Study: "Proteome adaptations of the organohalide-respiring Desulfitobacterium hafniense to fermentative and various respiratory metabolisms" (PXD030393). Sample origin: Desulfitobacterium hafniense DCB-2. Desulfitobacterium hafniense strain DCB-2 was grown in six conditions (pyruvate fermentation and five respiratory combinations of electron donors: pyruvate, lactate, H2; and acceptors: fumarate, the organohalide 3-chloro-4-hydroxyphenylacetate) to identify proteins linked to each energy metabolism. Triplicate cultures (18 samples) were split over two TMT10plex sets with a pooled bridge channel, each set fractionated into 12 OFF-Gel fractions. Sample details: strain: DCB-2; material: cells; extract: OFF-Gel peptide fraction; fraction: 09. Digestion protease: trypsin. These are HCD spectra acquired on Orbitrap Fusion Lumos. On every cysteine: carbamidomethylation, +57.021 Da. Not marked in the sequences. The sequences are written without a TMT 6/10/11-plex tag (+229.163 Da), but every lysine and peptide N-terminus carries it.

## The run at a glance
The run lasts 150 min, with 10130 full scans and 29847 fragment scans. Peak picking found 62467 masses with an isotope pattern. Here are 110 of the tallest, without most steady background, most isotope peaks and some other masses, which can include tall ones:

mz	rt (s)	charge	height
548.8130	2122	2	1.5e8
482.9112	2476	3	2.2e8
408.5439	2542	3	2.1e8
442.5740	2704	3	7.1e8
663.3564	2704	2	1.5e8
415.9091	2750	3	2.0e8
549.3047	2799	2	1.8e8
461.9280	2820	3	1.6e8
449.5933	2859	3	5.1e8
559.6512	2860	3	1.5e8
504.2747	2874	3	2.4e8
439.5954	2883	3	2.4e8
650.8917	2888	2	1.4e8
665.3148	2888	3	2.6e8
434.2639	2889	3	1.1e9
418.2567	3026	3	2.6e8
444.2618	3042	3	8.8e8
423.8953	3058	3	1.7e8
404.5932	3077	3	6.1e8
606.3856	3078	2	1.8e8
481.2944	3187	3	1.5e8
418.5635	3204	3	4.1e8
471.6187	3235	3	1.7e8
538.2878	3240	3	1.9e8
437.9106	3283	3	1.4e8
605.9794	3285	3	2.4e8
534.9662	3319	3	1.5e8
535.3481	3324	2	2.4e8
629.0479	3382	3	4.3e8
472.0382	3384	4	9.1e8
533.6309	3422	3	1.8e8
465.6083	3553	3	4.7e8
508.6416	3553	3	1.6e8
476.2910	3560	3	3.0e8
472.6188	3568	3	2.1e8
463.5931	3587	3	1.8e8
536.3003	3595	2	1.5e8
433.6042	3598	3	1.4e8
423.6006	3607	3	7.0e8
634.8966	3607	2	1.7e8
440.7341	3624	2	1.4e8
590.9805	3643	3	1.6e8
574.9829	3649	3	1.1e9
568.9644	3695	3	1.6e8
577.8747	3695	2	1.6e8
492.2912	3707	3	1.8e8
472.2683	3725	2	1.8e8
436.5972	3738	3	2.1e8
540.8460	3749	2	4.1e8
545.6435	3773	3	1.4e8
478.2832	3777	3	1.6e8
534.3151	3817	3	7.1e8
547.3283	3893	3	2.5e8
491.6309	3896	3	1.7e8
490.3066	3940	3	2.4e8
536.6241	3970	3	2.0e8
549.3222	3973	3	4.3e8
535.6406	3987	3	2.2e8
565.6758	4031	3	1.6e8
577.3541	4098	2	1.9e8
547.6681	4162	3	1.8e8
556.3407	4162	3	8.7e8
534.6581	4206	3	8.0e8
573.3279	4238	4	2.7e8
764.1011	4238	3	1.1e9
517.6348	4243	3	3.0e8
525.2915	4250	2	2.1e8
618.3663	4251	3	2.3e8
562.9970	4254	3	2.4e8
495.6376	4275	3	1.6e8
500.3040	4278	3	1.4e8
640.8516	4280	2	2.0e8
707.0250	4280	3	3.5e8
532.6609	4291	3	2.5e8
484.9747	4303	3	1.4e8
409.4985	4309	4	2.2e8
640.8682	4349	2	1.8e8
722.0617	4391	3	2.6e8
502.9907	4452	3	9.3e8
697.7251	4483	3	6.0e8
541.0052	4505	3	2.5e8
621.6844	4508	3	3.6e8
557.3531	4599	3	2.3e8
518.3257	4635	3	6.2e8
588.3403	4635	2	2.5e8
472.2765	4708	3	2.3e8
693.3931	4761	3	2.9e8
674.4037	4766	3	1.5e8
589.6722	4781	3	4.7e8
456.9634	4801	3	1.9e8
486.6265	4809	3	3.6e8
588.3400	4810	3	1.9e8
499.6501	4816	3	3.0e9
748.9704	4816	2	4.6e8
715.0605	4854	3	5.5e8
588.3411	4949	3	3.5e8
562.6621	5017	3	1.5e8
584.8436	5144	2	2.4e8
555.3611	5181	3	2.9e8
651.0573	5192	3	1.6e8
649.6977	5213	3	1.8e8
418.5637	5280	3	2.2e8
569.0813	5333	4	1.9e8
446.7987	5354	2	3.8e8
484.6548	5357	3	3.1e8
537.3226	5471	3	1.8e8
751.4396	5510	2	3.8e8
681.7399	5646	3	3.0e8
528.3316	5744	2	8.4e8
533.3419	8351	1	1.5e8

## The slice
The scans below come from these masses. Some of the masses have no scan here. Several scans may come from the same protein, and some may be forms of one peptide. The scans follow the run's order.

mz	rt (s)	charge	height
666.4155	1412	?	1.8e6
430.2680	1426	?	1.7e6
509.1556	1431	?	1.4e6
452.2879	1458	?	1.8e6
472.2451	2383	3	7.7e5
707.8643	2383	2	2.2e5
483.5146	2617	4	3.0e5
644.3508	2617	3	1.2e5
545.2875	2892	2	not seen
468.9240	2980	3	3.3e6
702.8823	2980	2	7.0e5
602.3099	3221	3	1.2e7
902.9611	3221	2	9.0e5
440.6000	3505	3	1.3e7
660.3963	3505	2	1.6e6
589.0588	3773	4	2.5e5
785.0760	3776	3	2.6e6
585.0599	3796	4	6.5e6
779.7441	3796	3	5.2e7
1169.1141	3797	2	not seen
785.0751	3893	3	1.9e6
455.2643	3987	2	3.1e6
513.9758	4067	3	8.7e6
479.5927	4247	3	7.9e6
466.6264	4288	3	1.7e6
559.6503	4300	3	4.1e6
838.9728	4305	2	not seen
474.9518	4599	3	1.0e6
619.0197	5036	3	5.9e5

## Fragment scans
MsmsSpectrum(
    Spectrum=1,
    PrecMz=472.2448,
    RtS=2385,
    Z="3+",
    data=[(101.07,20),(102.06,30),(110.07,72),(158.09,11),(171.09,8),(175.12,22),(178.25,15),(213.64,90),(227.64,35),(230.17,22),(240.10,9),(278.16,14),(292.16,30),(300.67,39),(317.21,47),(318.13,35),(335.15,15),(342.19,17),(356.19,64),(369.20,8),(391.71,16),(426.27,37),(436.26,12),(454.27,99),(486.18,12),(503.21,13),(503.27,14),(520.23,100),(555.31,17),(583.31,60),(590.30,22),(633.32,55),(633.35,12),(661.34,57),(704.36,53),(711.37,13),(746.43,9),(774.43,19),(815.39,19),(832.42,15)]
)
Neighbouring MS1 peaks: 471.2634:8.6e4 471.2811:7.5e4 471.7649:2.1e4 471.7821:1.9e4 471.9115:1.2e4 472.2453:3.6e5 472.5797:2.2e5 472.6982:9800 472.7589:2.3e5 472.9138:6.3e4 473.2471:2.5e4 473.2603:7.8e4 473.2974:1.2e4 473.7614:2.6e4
Identified fragments: 175.12 = y_1 +R | 335.15 = y_2 +C | 520.23 = y_4 +GQ | 633.32 = y_5 +L | 704.36 = y_6 +A | 832.42 = y_7 +Q | 317.21 = b_1 +S | 454.27 = b_2 +H | 227.64 = b_2 2+ | 583.31 = b_3 +E | 292.16 = b_3 2+ | 711.37 = b_4 +Q | 356.19 = b_4 2+ | 391.71 = b_5 2+ +A | 158.09 = y_1-NH3 | 318.13 = y_2-NH3 | 503.21 = y_4-NH3 | 815.39 = y_7-NH3 | 436.26 = b_2-H2O | 426.27 = a_2 | 555.31 = a_3 | 101.07 = imm Q | 102.06 = imm E | 110.07 = imm H | 230.17 = whole tag
First choice: SHEQALGQCR
Estimated confidence: 0.99
Protein: Prephenate dehydratase (pheA, B8G013)

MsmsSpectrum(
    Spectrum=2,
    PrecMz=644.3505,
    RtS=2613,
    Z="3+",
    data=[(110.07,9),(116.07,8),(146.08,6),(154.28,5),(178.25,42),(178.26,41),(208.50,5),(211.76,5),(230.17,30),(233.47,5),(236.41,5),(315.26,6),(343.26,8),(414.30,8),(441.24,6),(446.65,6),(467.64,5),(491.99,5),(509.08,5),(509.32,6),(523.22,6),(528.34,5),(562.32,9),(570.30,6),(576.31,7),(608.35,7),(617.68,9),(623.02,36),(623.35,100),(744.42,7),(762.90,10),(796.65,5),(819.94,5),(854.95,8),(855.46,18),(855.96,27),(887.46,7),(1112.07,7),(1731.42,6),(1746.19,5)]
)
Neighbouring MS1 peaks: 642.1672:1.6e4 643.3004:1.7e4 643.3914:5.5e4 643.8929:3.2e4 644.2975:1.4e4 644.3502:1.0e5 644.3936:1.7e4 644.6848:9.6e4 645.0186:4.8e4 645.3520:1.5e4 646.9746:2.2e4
Identified fragments: 343.26 = b_1 +L | 414.30 = b_2 +A | 528.34 = b_3 +N | 744.42 = b_5 +SE | 441.24 = b_6 2+ +H | 576.31 = b_8 2+ +NR | 315.26 = a_1 | 623.02 = prec-CH4SO 3+ | 110.07 = imm H | 230.17 = whole tag
First choice: LANSEHNRQEM[Oxidation]K
Estimated confidence: 0.90
Protein: Radical SAM domain protein (Dhaf_4182, B8FTU8)

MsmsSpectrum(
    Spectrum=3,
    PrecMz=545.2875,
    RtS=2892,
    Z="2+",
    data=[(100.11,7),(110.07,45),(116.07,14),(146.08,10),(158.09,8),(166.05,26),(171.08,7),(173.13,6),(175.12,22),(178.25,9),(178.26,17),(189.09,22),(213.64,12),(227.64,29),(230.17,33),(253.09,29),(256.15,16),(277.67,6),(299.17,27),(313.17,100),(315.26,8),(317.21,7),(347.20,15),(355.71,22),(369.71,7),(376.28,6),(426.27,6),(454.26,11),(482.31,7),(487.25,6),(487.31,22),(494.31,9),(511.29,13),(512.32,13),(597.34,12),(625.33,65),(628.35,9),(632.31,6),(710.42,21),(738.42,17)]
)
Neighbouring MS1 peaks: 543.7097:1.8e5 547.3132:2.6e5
Identified fragments: 166.05 = y_1 +M[Oxidation] | 253.09 = y_2 +S | 317.21 = b_1 +S | 454.26 = b_2 +H | 511.29 = b_3 +G | 625.33 = b_4 +N | 313.17 = b_4 2+ | 738.42 = b_5 +I | 369.71 = b_5 2+ | 189.09 = y_2-CH4SO | 426.27 = a_2 | 597.34 = a_4 | 710.42 = a_5 | 110.07 = imm H | 230.17 = whole tag
First choice: SHGNIVSM[Oxidation]
Estimated confidence: 0.99
Protein: P-type Ca(2+) transporter (Dhaf_2380, B8FTH5)

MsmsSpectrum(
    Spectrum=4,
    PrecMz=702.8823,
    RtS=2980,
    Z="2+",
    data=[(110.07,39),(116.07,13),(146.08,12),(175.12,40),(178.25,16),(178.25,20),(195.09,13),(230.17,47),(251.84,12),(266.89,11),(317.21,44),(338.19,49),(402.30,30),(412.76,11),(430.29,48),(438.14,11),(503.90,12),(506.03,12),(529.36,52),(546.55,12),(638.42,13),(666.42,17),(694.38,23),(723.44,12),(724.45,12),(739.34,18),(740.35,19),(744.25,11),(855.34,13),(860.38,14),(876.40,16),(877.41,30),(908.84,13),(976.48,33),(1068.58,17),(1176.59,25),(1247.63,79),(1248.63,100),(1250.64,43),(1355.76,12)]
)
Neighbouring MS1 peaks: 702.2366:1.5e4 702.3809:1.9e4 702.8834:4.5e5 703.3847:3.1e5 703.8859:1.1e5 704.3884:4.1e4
Identified fragments: 175.12 = y_1 +R | 338.19 = y_2 +Y | 739.34 = y_6 | 876.40 = y_7 +H | 317.21 = b_1 +S | 430.29 = b_2 +I | 529.36 = b_3 +V | 666.42 = b_4 +H | 723.44 = b_5 +G | 402.30 = a_2 | 638.42 = a_4 | 694.38 = prec-NH3 2+ | 110.07 = imm H | 230.17 = whole tag
First choice: SIVHGQSEYR
Estimated confidence: 0.99
Protein: Uncharacterized protein (Dhaf_4679, B8FXS5)

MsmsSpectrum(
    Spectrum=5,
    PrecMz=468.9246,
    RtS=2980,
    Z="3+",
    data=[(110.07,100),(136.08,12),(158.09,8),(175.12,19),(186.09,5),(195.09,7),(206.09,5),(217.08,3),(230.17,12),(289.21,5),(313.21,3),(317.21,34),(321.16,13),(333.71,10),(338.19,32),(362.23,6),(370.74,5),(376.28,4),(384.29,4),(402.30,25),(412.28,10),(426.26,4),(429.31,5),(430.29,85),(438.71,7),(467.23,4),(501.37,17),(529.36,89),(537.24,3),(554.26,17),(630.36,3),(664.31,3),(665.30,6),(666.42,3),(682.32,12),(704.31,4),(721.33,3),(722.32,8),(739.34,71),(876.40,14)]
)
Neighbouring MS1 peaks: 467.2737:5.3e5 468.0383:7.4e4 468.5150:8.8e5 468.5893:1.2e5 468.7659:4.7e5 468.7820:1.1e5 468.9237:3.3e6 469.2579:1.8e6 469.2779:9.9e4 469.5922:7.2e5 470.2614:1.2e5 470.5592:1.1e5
The same neutral mass as scan 4, in a different charge state and at about the same time. Recurring here: that scan's b_1, b_2, b_3, b_4, y_1, y_2, y_6 and y_7.
Identified fragments: 175.12 = y_1 +R | 338.19 = y_2 +Y | 467.23 = y_3 +E | 554.26 = y_4 +S | 682.32 = y_5 +Q | 739.34 = y_6 +G | 876.40 = y_7 +H | 438.71 = y_7 2+ | 317.21 = b_1 +S | 430.29 = b_2 +I | 529.36 = b_3 +V | 666.42 = b_4 +H | 333.71 = b_4 2+ | 362.23 = b_5 2+ +G | 426.26 = b_6 2+ +Q | 158.09 = y_1-NH3 | 321.16 = y_2-NH3 | 537.24 = y_4-NH3 | 664.31 = y_5-H2O | 665.30 = y_5-NH3 | 721.33 = y_6-H2O | 722.32 = y_6-NH3 | 412.28 = b_2-H2O | 289.21 = a_1 | 402.30 = a_2 | 501.37 = a_3 | 186.09 = GQ internal | 195.09 = HG internal | 217.08 = SE internal | 110.07 = imm H | 136.08 = imm Y | 230.17 = whole tag
First choice: SIVHGQSEYR
Estimated confidence: 0.99
Protein: Uncharacterized protein (Dhaf_4679, B8FXS5)

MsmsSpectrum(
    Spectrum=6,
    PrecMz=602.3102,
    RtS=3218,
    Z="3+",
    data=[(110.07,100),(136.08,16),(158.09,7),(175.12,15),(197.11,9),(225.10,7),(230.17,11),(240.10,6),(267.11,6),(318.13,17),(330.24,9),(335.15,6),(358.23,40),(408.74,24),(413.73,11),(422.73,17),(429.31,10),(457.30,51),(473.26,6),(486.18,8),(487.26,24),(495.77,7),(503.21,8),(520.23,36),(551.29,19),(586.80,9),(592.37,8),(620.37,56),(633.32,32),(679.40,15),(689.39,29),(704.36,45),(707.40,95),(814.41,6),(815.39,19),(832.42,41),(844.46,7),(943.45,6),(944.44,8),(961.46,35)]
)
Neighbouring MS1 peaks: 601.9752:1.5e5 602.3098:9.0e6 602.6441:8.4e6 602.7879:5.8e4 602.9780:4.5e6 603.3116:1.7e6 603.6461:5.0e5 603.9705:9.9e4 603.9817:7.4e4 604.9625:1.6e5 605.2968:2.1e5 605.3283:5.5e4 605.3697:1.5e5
Against scan 1, the neutral mass is about 390.20 Da heavier. The peaks in common include that scan's y_1, y_2, y_4, y_5, y_6 and y_7. Shifted by that mass, divided by the ion's charge: that scan's b_1 to 707.40 (b_4 here), b_2 to 844.46 (b_5 here), b_2 2+ to 422.73 (b_5 2+ here), b_3 2+ to 487.26 (b_6 2+ here), b_4 2+ to 551.29 (b_7 2+ here).
Identified fragments: 175.12 = y_1 +R | 335.15 = y_2 +C | 520.23 = y_4 +GQ | 633.32 = y_5 +L | 704.36 = y_6 +A | 832.42 = y_7 +Q | 961.46 = y_8 +E | 358.23 = b_1 +Q | 457.30 = b_2 +V | 620.37 = b_3 +Y | 707.40 = b_4 +S | 844.46 = b_5 +H | 422.73 = b_5 2+ | 487.26 = b_6 2+ +E | 551.29 = b_7 2+ +Q | 586.80 = b_8 2+ +A | 158.09 = y_1-NH3 | 318.13 = y_2-NH3 | 503.21 = y_4-NH3 | 815.39 = y_7-NH3 | 943.45 = y_8-H2O | 944.44 = y_8-NH3 | 689.39 = b_4-H2O | 413.73 = b_5-H2O 2+ | 330.24 = a_1 | 429.31 = a_2 | 592.37 = a_3 | 679.40 = a_4 | 197.11 = SH-CO internal | 225.10 = SH internal | 267.11 = HE internal | 110.07 = imm H | 136.08 = imm Y | 230.17 = whole tag
First choice: QVYSHEQALGQCR
Estimated confidence: 0.99
Protein: Prephenate dehydratase (pheA, B8G013)

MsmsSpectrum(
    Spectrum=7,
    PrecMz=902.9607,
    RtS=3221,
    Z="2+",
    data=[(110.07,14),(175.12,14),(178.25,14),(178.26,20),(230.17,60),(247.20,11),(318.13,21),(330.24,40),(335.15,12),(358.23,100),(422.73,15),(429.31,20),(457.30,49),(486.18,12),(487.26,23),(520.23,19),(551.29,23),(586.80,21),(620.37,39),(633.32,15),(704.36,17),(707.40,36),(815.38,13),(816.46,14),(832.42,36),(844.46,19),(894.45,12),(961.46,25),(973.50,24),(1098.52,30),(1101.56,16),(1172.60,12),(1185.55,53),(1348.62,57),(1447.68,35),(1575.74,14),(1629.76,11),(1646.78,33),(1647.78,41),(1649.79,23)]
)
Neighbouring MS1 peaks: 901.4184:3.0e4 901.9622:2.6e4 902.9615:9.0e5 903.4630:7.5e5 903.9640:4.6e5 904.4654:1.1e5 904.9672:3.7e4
Same neutral mass as scan 6, at another charge and at about the same time. The peaks in common include scan 6's b_8 2+, y_1, y_2, y_4, y_5, y_6, y_7 and y_8.
Identified fragments: 175.12 = y_1 +R | 335.15 = y_2 +C | 520.23 = y_4 +GQ | 633.32 = y_5 +L | 704.36 = y_6 +A | 832.42 = y_7 +Q | 961.46 = y_8 +E | 1098.52 = y_9 +H | 1185.55 = y_10 +S | 1348.62 = y_11 +Y | 1447.68 = y_12 +V | 358.23 = b_1 +Q | 457.30 = b_2 +V | 620.37 = b_3 +Y | 707.40 = b_4 +S | 844.46 = b_5 +H | 973.50 = b_6 +E | 487.26 = b_6 2+ | 1101.56 = b_7 +Q | 551.29 = b_7 2+ | 1172.60 = b_8 +A | 586.80 = b_8 2+ | 318.13 = y_2-NH3 | 815.38 = y_7-NH3 | 330.24 = a_1 | 429.31 = a_2 | 816.46 = a_5 | 894.45 = prec-NH3 2+ | 110.07 = imm H | 230.17 = whole tag
First choice: QVYSHEQALGQCR
Estimated confidence: 0.99
Protein: Prephenate dehydratase (pheA, B8G013)

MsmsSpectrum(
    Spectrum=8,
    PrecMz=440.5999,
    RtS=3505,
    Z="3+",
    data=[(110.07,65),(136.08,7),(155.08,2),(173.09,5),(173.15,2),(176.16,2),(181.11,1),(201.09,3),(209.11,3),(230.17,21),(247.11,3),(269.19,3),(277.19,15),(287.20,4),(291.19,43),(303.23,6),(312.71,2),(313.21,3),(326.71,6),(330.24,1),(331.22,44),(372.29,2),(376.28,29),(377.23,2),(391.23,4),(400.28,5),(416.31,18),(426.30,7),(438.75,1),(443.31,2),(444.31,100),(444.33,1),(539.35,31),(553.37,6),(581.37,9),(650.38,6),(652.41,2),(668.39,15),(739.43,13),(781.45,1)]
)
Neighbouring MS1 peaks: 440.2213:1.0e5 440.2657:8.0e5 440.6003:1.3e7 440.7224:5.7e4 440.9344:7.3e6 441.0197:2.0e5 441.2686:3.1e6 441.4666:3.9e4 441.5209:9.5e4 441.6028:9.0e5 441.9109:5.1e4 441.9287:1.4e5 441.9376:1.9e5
Identified fragments: 376.28 = y_1 +K | 539.35 = y_2 +Y | 668.39 = y_3 +E | 739.43 = y_4 +A | 438.75 = y_5 2+ +H | 331.22 = b_1 +T | 444.31 = b_2 +L | 581.37 = b_3 +H | 291.19 = b_3 2+ | 652.41 = b_4 +A | 326.71 = b_4 2+ | 781.45 = b_5 +E | 391.23 = b_5 2+ | 650.38 = y_3-H2O | 426.30 = b_2-H2O | 303.23 = a_1 | 416.31 = a_2 | 553.37 = a_3 | 173.09 = AE-CO internal | 181.11 = HA-CO internal | 201.09 = AE internal | 209.11 = HA internal | 110.07 = imm H | 136.08 = imm Y | 230.17 = whole tag
First choice: TLHAEYK
Estimated confidence: 0.99
Protein: P-type Ca(2+) transporter (Dhaf_2380, B8FTH5)

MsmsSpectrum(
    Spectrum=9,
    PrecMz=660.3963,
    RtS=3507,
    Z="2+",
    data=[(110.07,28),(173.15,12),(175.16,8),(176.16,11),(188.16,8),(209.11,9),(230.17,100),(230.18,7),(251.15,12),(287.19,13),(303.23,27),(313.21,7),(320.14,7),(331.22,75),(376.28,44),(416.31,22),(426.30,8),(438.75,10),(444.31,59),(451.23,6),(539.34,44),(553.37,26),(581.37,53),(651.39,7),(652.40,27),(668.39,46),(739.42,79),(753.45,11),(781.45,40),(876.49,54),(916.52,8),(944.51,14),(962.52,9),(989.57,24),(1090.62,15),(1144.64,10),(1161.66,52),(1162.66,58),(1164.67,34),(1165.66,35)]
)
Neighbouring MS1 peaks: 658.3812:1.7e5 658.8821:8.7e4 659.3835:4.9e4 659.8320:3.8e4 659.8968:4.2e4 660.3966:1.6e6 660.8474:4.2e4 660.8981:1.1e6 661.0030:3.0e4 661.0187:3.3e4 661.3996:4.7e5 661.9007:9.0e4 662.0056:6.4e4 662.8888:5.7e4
The same neutral mass as scan 8, in a different charge state and at about the same time. Shared peaks include scan 8's b_3, b_4, b_5, y_1, y_2, y_3, y_4 and y_5 2+.
Identified fragments: 376.28 = y_1 +K | 539.34 = y_2 +Y | 668.39 = y_3 +E | 739.42 = y_4 +A | 876.49 = y_5 +H | 438.75 = y_5 2+ | 989.57 = y_6 +L | 331.22 = b_1 +T | 444.31 = b_2 +L | 581.37 = b_3 +H | 652.40 = b_4 +A | 781.45 = b_5 +E | 944.51 = b_6 +Y | 426.30 = b_2-H2O | 303.23 = a_1 | 416.31 = a_2 | 553.37 = a_3 | 753.45 = a_5 | 916.52 = a_6 | 651.39 = prec-H2O 2+ | 209.11 = HA internal | 251.15 = LH internal | 451.23 = LHAE internal | 110.07 = imm H | 230.17 = whole tag
First choice: TLHAEYK
Estimated confidence: 0.99
Protein: P-type Ca(2+) transporter (Dhaf_2380, B8FTH5)

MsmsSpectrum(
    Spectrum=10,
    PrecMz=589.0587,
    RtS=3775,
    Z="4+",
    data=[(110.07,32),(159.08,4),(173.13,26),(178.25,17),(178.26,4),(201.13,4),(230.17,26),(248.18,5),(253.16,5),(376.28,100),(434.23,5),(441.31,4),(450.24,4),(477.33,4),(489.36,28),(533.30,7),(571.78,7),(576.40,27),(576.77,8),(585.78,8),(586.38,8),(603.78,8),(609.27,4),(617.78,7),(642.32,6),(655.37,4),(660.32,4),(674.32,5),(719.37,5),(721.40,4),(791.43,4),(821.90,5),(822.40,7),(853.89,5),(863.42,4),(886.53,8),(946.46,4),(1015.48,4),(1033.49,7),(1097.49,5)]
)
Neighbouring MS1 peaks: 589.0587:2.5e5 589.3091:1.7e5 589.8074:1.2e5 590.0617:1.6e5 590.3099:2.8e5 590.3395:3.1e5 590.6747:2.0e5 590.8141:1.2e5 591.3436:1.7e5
Identified fragments: 376.28 = y_1 +K | 489.36 = y_2 +L | 576.40 = y_3 +S | 434.23 = b_2 +M[Oxidation]G | 533.30 = b_3 +V | 719.37 = b_5 +GE | 1097.49 = b_8 +QM[Dioxidation]S | 617.78 = b_9 2+ +H | 674.32 = b_10 2+ +I | 853.89 = b_15 2+ | 655.37 = b_5-CH4SO | 946.46 = b_7-CH4SO | 1033.49 = b_8-CH4SO | 159.08 = TG internal | 173.13 = IS-CO internal | 201.13 = IS internal | 110.07 = imm H | 230.17 = whole tag
First choice: M[Oxidation]GVGEQM[Dioxidation]SHISTGGGASLK
Estimated confidence: 0.85
Lower-ranked matches: anything else 0.15
Protein: Phosphoglycerate kinase (pgk, B8FXW2)

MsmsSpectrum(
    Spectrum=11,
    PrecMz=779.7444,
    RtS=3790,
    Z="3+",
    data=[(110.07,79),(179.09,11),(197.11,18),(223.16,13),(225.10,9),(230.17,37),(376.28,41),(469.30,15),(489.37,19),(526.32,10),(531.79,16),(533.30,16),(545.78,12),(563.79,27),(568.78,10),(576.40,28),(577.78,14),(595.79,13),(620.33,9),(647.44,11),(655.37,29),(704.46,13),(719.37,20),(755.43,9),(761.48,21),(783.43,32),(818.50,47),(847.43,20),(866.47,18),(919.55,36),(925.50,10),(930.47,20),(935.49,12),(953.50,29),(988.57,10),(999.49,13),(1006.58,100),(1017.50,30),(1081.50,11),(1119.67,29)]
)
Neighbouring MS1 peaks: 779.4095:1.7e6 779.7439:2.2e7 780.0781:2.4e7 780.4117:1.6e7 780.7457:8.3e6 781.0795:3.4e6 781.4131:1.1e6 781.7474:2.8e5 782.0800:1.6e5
Against scan 10, this peptide measures about 15.99 Da lighter. Recurring here: that scan's b_3, b_5, y_1, y_2 and y_3. Moved by the same mass: that scan's b_8 to 1081.50.
Identified fragments: 376.28 = y_1 +K | 489.37 = y_2 +L | 576.40 = y_3 +S | 647.44 = y_4 +A | 704.46 = y_5 +G | 761.48 = y_6 +G | 818.50 = y_7 +G | 919.55 = y_8 +T | 1006.58 = y_9 +S | 1119.67 = y_10 +I | 533.30 = b_3 +M[Oxidation]GV | 719.37 = b_5 +GE | 847.43 = b_6 +Q | 1081.50 = b_8 +M[Oxidation]S | 988.57 = y_9-H2O | 469.30 = b_3-CH4SO | 526.32 = b_4-CH4SO | 655.37 = b_5-CH4SO | 783.43 = b_6-CH4SO | 930.47 = b_7-CH4SO | 1017.50 = b_8-CH4SO | 197.11 = SH-CO internal | 225.10 = SH internal | 110.07 = imm H | 230.17 = whole tag
First choice: M[Oxidation]GVGEQM[Oxidation]SHISTGGGASLK
Estimated confidence: 0.99
Protein: Phosphoglycerate kinase (pgk, B8FXW2)

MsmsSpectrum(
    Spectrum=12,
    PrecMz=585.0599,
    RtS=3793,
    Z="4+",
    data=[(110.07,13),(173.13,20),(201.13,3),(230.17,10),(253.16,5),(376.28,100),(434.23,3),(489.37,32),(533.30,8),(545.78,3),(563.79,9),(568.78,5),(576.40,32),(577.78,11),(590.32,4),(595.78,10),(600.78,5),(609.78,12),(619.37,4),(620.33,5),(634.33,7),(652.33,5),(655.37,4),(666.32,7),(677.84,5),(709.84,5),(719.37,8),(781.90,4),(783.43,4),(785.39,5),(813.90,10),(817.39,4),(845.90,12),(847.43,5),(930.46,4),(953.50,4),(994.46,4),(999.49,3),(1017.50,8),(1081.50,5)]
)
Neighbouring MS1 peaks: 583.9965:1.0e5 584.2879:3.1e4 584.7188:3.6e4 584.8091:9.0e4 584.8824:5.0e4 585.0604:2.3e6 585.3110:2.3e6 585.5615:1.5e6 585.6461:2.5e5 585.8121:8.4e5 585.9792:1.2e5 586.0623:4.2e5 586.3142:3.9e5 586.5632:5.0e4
Same neutral mass as scan 11, in a different charge state and at about the same time. The peaks in common include that scan's b_3, b_5, b_6, b_8, y_1, y_2 and y_3.
Identified fragments: 376.28 = y_1 +K | 489.37 = y_2 +L | 576.40 = y_3 +S | 434.23 = b_2 +M[Oxidation]G | 533.30 = b_3 +V | 590.32 = b_4 +G | 719.37 = b_5 +E | 847.43 = b_6 +Q | 994.46 = b_7 +M[Oxidation] | 1081.50 = b_8 +S | 609.78 = b_9 2+ +H | 666.32 = b_10 2+ +I | 709.84 = b_11 2+ +S | 817.39 = b_14 2+ +TGG | 845.90 = b_15 2+ +G | 655.37 = b_5-CH4SO | 783.43 = b_6-CH4SO | 930.46 = b_7-CH4SO | 1017.50 = b_8-CH4SO | 600.78 = b_9-H2O 2+ | 173.13 = IS-CO internal | 201.13 = IS internal | 110.07 = imm H | 230.17 = whole tag
First choice: M[Oxidation]GVGEQM[Oxidation]SHISTGGGASLK
Estimated confidence: 0.99
Protein: Phosphoglycerate kinase (pgk, B8FXW2)

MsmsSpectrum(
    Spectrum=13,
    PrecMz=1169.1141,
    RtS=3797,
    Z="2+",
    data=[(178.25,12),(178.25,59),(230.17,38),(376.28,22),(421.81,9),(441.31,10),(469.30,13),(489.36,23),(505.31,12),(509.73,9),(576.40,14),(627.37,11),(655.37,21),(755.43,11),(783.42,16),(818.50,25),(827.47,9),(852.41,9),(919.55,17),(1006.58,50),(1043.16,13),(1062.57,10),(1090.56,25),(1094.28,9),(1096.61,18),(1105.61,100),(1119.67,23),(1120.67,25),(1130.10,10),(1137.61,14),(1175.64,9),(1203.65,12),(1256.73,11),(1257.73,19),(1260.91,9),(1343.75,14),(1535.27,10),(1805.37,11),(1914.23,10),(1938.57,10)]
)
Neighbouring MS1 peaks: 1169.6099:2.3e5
Same neutral mass as scan 11, at another charge and at about the same time. The peaks in common include that scan's y_1, y_2, y_3, y_7, y_8, y_9 and y_10.
Identified fragments: 376.28 = y_1 +K | 489.36 = y_2 +L | 576.40 = y_3 +S | 818.50 = y_7 | 919.55 = y_8 +T | 1006.58 = y_9 +S | 1119.67 = y_10 +I | 1256.73 = y_11 +H | 1343.75 = y_12 +S | 469.30 = b_3-CH4SO | 655.37 = b_5-CH4SO | 783.42 = b_6-CH4SO | 505.31 = a_3 | 230.17 = whole tag | 1120.67 = y_10 13C
First choice: M[Oxidation]GVGEQM[Oxidation]SHISTGGGASLK
Estimated confidence: 0.99
Protein: Phosphoglycerate kinase (pgk, B8FXW2)

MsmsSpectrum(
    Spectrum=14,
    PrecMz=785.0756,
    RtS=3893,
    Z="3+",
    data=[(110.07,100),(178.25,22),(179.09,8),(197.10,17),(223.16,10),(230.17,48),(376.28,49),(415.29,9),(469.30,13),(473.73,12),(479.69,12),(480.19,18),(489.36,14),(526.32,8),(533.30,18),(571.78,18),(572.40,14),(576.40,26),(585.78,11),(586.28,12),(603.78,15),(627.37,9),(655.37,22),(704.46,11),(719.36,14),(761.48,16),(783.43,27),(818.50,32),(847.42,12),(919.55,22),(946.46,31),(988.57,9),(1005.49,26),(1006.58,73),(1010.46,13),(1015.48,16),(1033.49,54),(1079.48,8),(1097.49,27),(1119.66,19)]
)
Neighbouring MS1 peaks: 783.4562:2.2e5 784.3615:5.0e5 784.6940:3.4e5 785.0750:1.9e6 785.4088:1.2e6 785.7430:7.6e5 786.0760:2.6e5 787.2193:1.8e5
Same neutral mass as scan 10, at another charge, but 2 min later. The peaks in common include that scan's b_3, b_5, b_8, y_1, y_2 and y_3.
Identified fragments: 376.28 = y_1 +K | 489.36 = y_2 +L | 576.40 = y_3 +S | 704.46 = y_5 +GA | 761.48 = y_6 +G | 818.50 = y_7 +G | 919.55 = y_8 +T | 1006.58 = y_9 +S | 1119.66 = y_10 +I | 533.30 = b_3 +M[Oxidation]GV | 719.36 = b_5 +GE | 847.42 = b_6 +Q | 1010.46 = b_7 +M[Dioxidation] | 1097.49 = b_8 +S | 988.57 = y_9-H2O | 469.30 = b_3-CH4SO | 526.32 = b_4-CH4SO | 655.37 = b_5-CH4SO | 783.43 = b_6-CH4SO | 946.46 = b_7-CH4SO | 1033.49 = b_8-CH4SO | 1079.48 = b_8-H2O | 110.07 = imm H | 230.17 = whole tag
First choice: M[Oxidation]GVGEQM[Dioxidation]SHISTGGGASLK
Estimated confidence: 0.90
Protein: Phosphoglycerate kinase (pgk, B8FXW2)

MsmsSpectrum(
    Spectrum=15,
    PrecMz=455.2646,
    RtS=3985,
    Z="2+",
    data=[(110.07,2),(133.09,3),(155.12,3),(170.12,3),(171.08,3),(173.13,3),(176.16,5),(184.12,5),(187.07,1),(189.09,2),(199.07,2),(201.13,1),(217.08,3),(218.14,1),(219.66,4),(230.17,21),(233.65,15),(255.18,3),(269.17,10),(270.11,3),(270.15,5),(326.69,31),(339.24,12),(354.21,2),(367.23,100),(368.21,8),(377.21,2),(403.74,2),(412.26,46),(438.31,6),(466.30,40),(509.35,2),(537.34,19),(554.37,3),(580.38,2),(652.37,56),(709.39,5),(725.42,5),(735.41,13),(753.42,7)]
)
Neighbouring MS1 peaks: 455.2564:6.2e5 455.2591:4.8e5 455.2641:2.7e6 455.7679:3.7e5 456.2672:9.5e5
Identified fragments: no assignments
First choice: not identified

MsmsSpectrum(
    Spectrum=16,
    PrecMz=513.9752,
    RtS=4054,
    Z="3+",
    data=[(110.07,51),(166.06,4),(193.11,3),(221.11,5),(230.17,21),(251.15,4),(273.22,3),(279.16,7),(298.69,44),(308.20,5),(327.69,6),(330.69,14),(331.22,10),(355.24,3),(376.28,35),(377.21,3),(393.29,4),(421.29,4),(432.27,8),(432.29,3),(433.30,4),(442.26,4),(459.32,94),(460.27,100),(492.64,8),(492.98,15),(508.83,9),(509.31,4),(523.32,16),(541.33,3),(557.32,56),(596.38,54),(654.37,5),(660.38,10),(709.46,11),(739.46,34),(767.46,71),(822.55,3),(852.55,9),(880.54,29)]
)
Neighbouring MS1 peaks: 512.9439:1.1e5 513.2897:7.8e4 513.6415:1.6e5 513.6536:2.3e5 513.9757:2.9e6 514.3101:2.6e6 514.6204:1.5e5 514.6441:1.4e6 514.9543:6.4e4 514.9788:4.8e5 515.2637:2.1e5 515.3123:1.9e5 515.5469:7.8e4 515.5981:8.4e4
Identified fragments: 376.28 = y_1 +K | 523.32 = y_2 +M[Oxidation] | 660.38 = y_3 +H | 330.69 = y_3 2+ | 331.22 = b_1 +T | 460.27 = b_2 +E | 557.32 = b_3 +P | 654.37 = b_4 +P | 767.46 = b_5 +L | 880.54 = b_6 +I | 509.31 = b_7 2+ +H | 459.32 = y_2-CH4SO | 596.38 = y_3-CH4SO | 298.69 = y_3-CH4SO 2+ | 709.46 = y_4-CH4SO | 822.55 = y_5-CH4SO | 442.26 = b_2-H2O | 432.27 = a_2 | 739.46 = a_5 | 852.55 = a_6 | 492.64 = prec-CH4SO 3+ | 251.15 = IH internal | 308.20 = PPL internal | 421.29 = PPLI internal | 110.07 = imm H | 230.17 = whole tag
First choice: TEPPLIHM[Oxidation]K
Estimated confidence: 0.99
Protein: Uncharacterized protein (Dhaf_3062, B8G024)

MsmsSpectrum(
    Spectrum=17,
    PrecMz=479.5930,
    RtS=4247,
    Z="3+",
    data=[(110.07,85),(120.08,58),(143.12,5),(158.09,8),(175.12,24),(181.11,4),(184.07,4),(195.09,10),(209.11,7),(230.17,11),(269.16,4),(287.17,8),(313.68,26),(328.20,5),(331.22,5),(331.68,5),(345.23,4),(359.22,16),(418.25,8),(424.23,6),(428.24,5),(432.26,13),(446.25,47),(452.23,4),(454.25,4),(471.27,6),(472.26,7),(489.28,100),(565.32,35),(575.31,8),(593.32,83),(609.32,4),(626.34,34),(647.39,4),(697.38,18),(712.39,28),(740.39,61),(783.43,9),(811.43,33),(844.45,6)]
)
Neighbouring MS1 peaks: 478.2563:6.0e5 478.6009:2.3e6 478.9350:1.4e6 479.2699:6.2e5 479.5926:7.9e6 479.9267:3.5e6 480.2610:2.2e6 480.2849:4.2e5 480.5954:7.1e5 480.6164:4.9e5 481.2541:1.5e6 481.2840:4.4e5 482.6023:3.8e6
Identified fragments: 175.12 = y_1 +R | 345.23 = y_3 +GI | 432.26 = y_4 +S | 489.28 = y_5 +G | 626.34 = y_6 +H | 313.68 = y_6 2+ | 697.38 = y_7 +A | 844.45 = y_8 +F | 359.22 = b_1 +E | 446.25 = b_2 +S | 593.32 = b_3 +F | 740.39 = b_4 +F | 811.43 = b_5 +A | 158.09 = y_1-NH3 | 328.20 = y_3-NH3 | 471.27 = y_5-H2O | 472.26 = y_5-NH3 | 609.32 = y_6-NH3 | 428.24 = b_2-H2O | 575.31 = b_3-H2O | 331.22 = a_1 | 418.25 = a_2 | 565.32 = a_3 | 712.39 = a_4 | 783.43 = a_5 | 181.11 = AH-CO internal | 195.09 = HG internal | 209.11 = AH internal | 110.07 = imm H | 120.08 = imm F | 230.17 = whole tag
First choice: ESFFAHGSGIR
Estimated confidence: 0.99
Protein: P-type Ca(2+) transporter (Dhaf_2380, B8FTH5)

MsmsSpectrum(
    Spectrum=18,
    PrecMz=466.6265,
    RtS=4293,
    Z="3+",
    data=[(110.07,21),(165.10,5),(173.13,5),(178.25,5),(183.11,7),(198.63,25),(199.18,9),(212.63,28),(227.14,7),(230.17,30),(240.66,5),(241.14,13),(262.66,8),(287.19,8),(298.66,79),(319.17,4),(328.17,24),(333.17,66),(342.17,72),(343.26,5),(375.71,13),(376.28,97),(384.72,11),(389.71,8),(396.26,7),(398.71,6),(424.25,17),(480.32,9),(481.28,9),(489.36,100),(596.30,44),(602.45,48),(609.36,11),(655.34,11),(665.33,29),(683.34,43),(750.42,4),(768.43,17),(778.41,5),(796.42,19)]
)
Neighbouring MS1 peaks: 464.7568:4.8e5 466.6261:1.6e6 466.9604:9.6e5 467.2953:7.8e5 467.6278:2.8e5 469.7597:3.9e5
Identified fragments: 376.28 = y_1 +K | 489.36 = y_2 +I | 602.45 = y_3 +L | 287.19 = b_1 +G | 424.25 = b_2 +H | 212.63 = b_2 2+ | 481.28 = b_3 +G | 241.14 = b_3 2+ | 596.30 = b_4 +D | 298.66 = b_4 2+ | 683.34 = b_5 +S | 342.17 = b_5 2+ | 796.42 = b_6 +L | 398.71 = b_6 2+ | 665.33 = b_5-H2O | 333.17 = b_5-H2O 2+ | 778.41 = b_6-H2O | 389.71 = b_6-H2O 2+ | 396.26 = a_2 | 655.34 = a_5 | 768.43 = a_6 | 110.07 = imm H | 230.17 = whole tag
First choice: GHGDSLLIK
Estimated confidence: 0.99
Protein: Glutamate-1-semialdehyde 2,1-aminomutase (hemL, B8G2L6)

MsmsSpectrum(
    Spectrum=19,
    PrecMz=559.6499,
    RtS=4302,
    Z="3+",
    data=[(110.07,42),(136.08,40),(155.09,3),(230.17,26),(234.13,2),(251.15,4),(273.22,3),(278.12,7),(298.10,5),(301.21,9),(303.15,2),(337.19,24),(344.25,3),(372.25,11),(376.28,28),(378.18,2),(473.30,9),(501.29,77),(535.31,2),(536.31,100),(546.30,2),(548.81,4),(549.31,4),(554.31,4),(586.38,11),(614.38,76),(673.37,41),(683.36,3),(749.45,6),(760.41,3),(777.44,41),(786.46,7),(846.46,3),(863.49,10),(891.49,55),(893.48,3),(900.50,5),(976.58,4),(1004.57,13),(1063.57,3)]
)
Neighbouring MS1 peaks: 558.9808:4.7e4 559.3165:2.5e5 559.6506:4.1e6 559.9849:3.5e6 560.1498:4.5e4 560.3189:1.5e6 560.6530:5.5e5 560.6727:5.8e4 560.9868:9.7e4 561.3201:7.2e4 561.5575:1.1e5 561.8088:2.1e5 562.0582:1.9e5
Identified fragments: 376.28 = y_1 +K | 536.31 = y_2 +C | 673.37 = y_3 +H | 337.19 = y_3 2+ | 786.46 = y_4 +L | 900.50 = y_5 +N | 1063.57 = y_6 +Y | 301.21 = b_1 +A | 372.25 = b_2 +A | 501.29 = b_3 +E | 614.38 = b_4 +I | 777.44 = b_5 +Y | 891.49 = b_6 +N | 1004.57 = b_7 +L | 273.22 = a_1 | 344.25 = a_2 | 473.30 = a_3 | 586.38 = a_4 | 749.45 = a_5 | 863.49 = a_6 | 976.58 = a_7 | 251.15 = LH internal | 278.12 = YN internal | 298.10 = HC internal | 110.07 = imm H | 136.08 = imm Y | 230.17 = whole tag
First choice: AAEIYNLHCK
Estimated confidence: 0.99
Protein: Prephenate dehydratase (pheA, B8G013)

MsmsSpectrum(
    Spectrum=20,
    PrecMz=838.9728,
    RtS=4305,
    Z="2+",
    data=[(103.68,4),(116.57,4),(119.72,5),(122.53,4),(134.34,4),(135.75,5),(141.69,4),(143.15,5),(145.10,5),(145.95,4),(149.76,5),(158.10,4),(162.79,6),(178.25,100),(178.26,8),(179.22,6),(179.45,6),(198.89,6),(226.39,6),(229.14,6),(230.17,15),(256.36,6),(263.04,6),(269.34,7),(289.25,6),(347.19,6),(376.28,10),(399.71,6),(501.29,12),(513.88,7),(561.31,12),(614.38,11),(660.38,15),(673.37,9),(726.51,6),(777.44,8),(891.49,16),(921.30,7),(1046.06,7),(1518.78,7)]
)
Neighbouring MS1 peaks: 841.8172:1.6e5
The same neutral mass as scan 19, in a different charge state and at about the same time. The peaks in common include scan 19's b_3, b_4, b_5, b_6, y_1 and y_3.
Identified fragments: 376.28 = y_1 +K | 673.37 = y_3 +HC | 501.29 = b_3 +AAE | 614.38 = b_4 +I | 777.44 = b_5 +Y | 891.49 = b_6 +N | 230.17 = whole tag
First choice: AAEIYNLHCK
Estimated confidence: 0.99
Protein: Prephenate dehydratase (pheA, B8G013)

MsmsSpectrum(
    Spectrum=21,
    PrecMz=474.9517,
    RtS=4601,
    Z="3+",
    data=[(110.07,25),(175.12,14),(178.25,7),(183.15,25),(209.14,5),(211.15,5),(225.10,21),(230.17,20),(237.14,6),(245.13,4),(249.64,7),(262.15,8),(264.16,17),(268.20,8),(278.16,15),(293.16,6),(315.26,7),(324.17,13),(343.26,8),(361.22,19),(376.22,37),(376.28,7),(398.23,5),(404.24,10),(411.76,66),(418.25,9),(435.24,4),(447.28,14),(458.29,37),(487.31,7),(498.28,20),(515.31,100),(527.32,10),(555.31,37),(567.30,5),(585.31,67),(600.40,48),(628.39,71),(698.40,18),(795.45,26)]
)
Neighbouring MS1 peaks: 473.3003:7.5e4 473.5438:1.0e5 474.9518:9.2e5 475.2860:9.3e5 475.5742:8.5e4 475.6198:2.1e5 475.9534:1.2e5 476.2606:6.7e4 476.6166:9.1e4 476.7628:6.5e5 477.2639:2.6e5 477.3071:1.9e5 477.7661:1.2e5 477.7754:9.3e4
Identified fragments: 175.12 = y_1 +R | 262.15 = y_2 +S | 361.22 = y_3 +V | 498.28 = y_4 +H | 249.64 = y_4 2+ | 585.31 = y_5 +S | 293.16 = y_5 2+ | 698.40 = y_6 +I | 795.45 = y_7 +P | 398.23 = y_7 2+ | 343.26 = b_1 +I | 458.29 = b_2 +D | 515.31 = b_3 +G | 628.39 = b_4 +I | 245.13 = y_2-NH3 | 567.30 = y_5-H2O | 315.26 = a_1 | 487.31 = a_3 | 600.40 = a_4 | 183.15 = IP-CO internal | 209.14 = HV-CO internal | 211.15 = IP internal | 225.10 = SH internal | 237.14 = HV internal | 324.17 = SHV internal | 435.24 = PISH internal | 110.07 = imm H | 230.17 = whole tag
First choice: IDGIPISHVSR
Estimated confidence: 0.99
Protein: ABC transporter related (Dhaf_2358, B8FTF4)

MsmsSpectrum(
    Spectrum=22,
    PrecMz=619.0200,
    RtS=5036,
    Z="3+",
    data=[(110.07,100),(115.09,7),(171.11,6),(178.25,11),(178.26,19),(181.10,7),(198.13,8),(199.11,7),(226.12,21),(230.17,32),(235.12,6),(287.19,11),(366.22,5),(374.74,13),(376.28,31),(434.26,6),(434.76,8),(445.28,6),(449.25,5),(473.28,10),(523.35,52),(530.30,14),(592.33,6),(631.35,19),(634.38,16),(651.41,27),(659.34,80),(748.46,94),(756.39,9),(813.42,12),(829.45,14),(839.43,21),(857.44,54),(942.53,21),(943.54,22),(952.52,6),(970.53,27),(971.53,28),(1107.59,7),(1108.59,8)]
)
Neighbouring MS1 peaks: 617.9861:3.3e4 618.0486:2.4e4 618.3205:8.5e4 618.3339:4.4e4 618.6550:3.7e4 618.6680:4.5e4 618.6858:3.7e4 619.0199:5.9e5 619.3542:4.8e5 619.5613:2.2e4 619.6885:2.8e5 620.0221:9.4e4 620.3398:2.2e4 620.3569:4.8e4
Identified fragments: 376.28 = y_1 +K | 523.35 = y_2 +F | 651.41 = y_3 +Q | 748.46 = y_4 +P | 374.74 = y_4 2+ | 287.19 = b_1 +G | 473.28 = b_2 +W | 530.30 = b_3 +G | 659.34 = b_4 +E | 756.39 = b_5 +P | 857.44 = b_6 +T | 970.53 = b_7 +I | 1107.59 = b_8 +H | 634.38 = y_3-NH3 | 366.22 = y_4-NH3 2+ | 839.43 = b_6-H2O | 952.52 = b_7-H2O | 445.28 = a_2 | 631.35 = a_4 | 829.45 = a_6 | 942.53 = a_7 | 171.11 = PT-CO internal | 181.10 = PT-H2O internal | 198.13 = PQ-CO internal | 199.11 = PT internal | 226.12 = PQ internal | 235.12 = HP internal | 449.25 = PTIH internal | 110.07 = imm H | 230.17 = whole tag | 943.54 = a_7 13C | 971.53 = b_7 13C | 1108.59 = b_8 13C
First choice: GWGEPTIHPQFK
Estimated confidence: 0.99
Protein: Radical SAM domain protein (Dhaf_4182, B8FTU8)

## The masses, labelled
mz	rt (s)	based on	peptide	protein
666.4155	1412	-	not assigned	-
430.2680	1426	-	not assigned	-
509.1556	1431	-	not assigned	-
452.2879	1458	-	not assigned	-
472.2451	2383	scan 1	SHEQALGQCR	pheA
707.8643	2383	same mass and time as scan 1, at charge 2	SHEQALGQCR	pheA
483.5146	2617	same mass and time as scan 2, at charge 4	LANSEHNRQEM[Oxidation]K	Radical SAM domain protein (B8FTU8)
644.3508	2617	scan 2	LANSEHNRQEM[Oxidation]K	Radical SAM domain protein (B8FTU8)
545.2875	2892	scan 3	SHGNIVSM[Oxidation]	P-type Ca(2+) transporter (B8FTH5)
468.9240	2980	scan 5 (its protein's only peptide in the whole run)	SIVHGQSEYR	Uncharacterized protein (B8FXS5) (rests on one peptide)
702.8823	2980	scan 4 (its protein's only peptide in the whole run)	SIVHGQSEYR	Uncharacterized protein (B8FXS5) (rests on one peptide)
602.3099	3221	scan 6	QVYSHEQALGQCR	pheA
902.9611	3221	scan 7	QVYSHEQALGQCR	pheA
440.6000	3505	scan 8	TLHAEYK	P-type Ca(2+) transporter (B8FTH5)
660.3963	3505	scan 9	TLHAEYK	P-type Ca(2+) transporter (B8FTH5)
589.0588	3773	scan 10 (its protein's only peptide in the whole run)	M[Oxidation]GVGEQM[Dioxidation]SHISTGGGASLK	pgk (rests on one peptide)
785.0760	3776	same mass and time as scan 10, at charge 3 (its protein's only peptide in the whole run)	M[Oxidation]GVGEQM[Dioxidation]SHISTGGGASLK	pgk (rests on one peptide)
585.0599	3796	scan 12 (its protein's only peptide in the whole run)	M[Oxidation]GVGEQM[Oxidation]SHISTGGGASLK	pgk (rests on one peptide)
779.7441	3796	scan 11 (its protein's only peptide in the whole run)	M[Oxidation]GVGEQM[Oxidation]SHISTGGGASLK	pgk (rests on one peptide)
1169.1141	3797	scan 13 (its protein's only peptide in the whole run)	M[Oxidation]GVGEQM[Oxidation]SHISTGGGASLK	pgk (rests on one peptide)
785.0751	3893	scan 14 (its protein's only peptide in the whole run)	M[Oxidation]GVGEQM[Dioxidation]SHISTGGGASLK	pgk (rests on one peptide)
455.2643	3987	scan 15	not assigned	-
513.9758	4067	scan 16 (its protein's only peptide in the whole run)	TEPPLIHM[Oxidation]K	Uncharacterized protein (B8G024) (rests on one peptide)
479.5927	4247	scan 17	ESFFAHGSGIR	P-type Ca(2+) transporter (B8FTH5)
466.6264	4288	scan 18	GHGDSLLIK	hemL
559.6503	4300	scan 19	AAEIYNLHCK	pheA
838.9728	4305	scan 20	AAEIYNLHCK	pheA
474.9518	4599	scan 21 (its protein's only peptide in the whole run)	IDGIPISHVSR	ABC transporter related (B8FTF4) (rests on one peptide)
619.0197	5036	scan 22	GWGEPTIHPQFK	Radical SAM domain protein (B8FTU8)

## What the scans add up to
- Scans 1, 6, 7, 19 and 20: 3 peptides of Prephenate dehydratase (pheA, B8G013). These scans cover residues 108-120 and 161-170 of its 286 residues.
- Scans 2 and 22: 2 peptides of Radical SAM domain protein (Dhaf_4182, B8FTU8). These scans cover residues 21-32 and 94-105 of its 367 residues.
- Scans 3, 8, 9 and 17: 3 peptides of P-type Ca(2+) transporter (Dhaf_2380, B8FTH5). These scans cover residues 405-411, 603-610 and 737-747 of its 882 residues.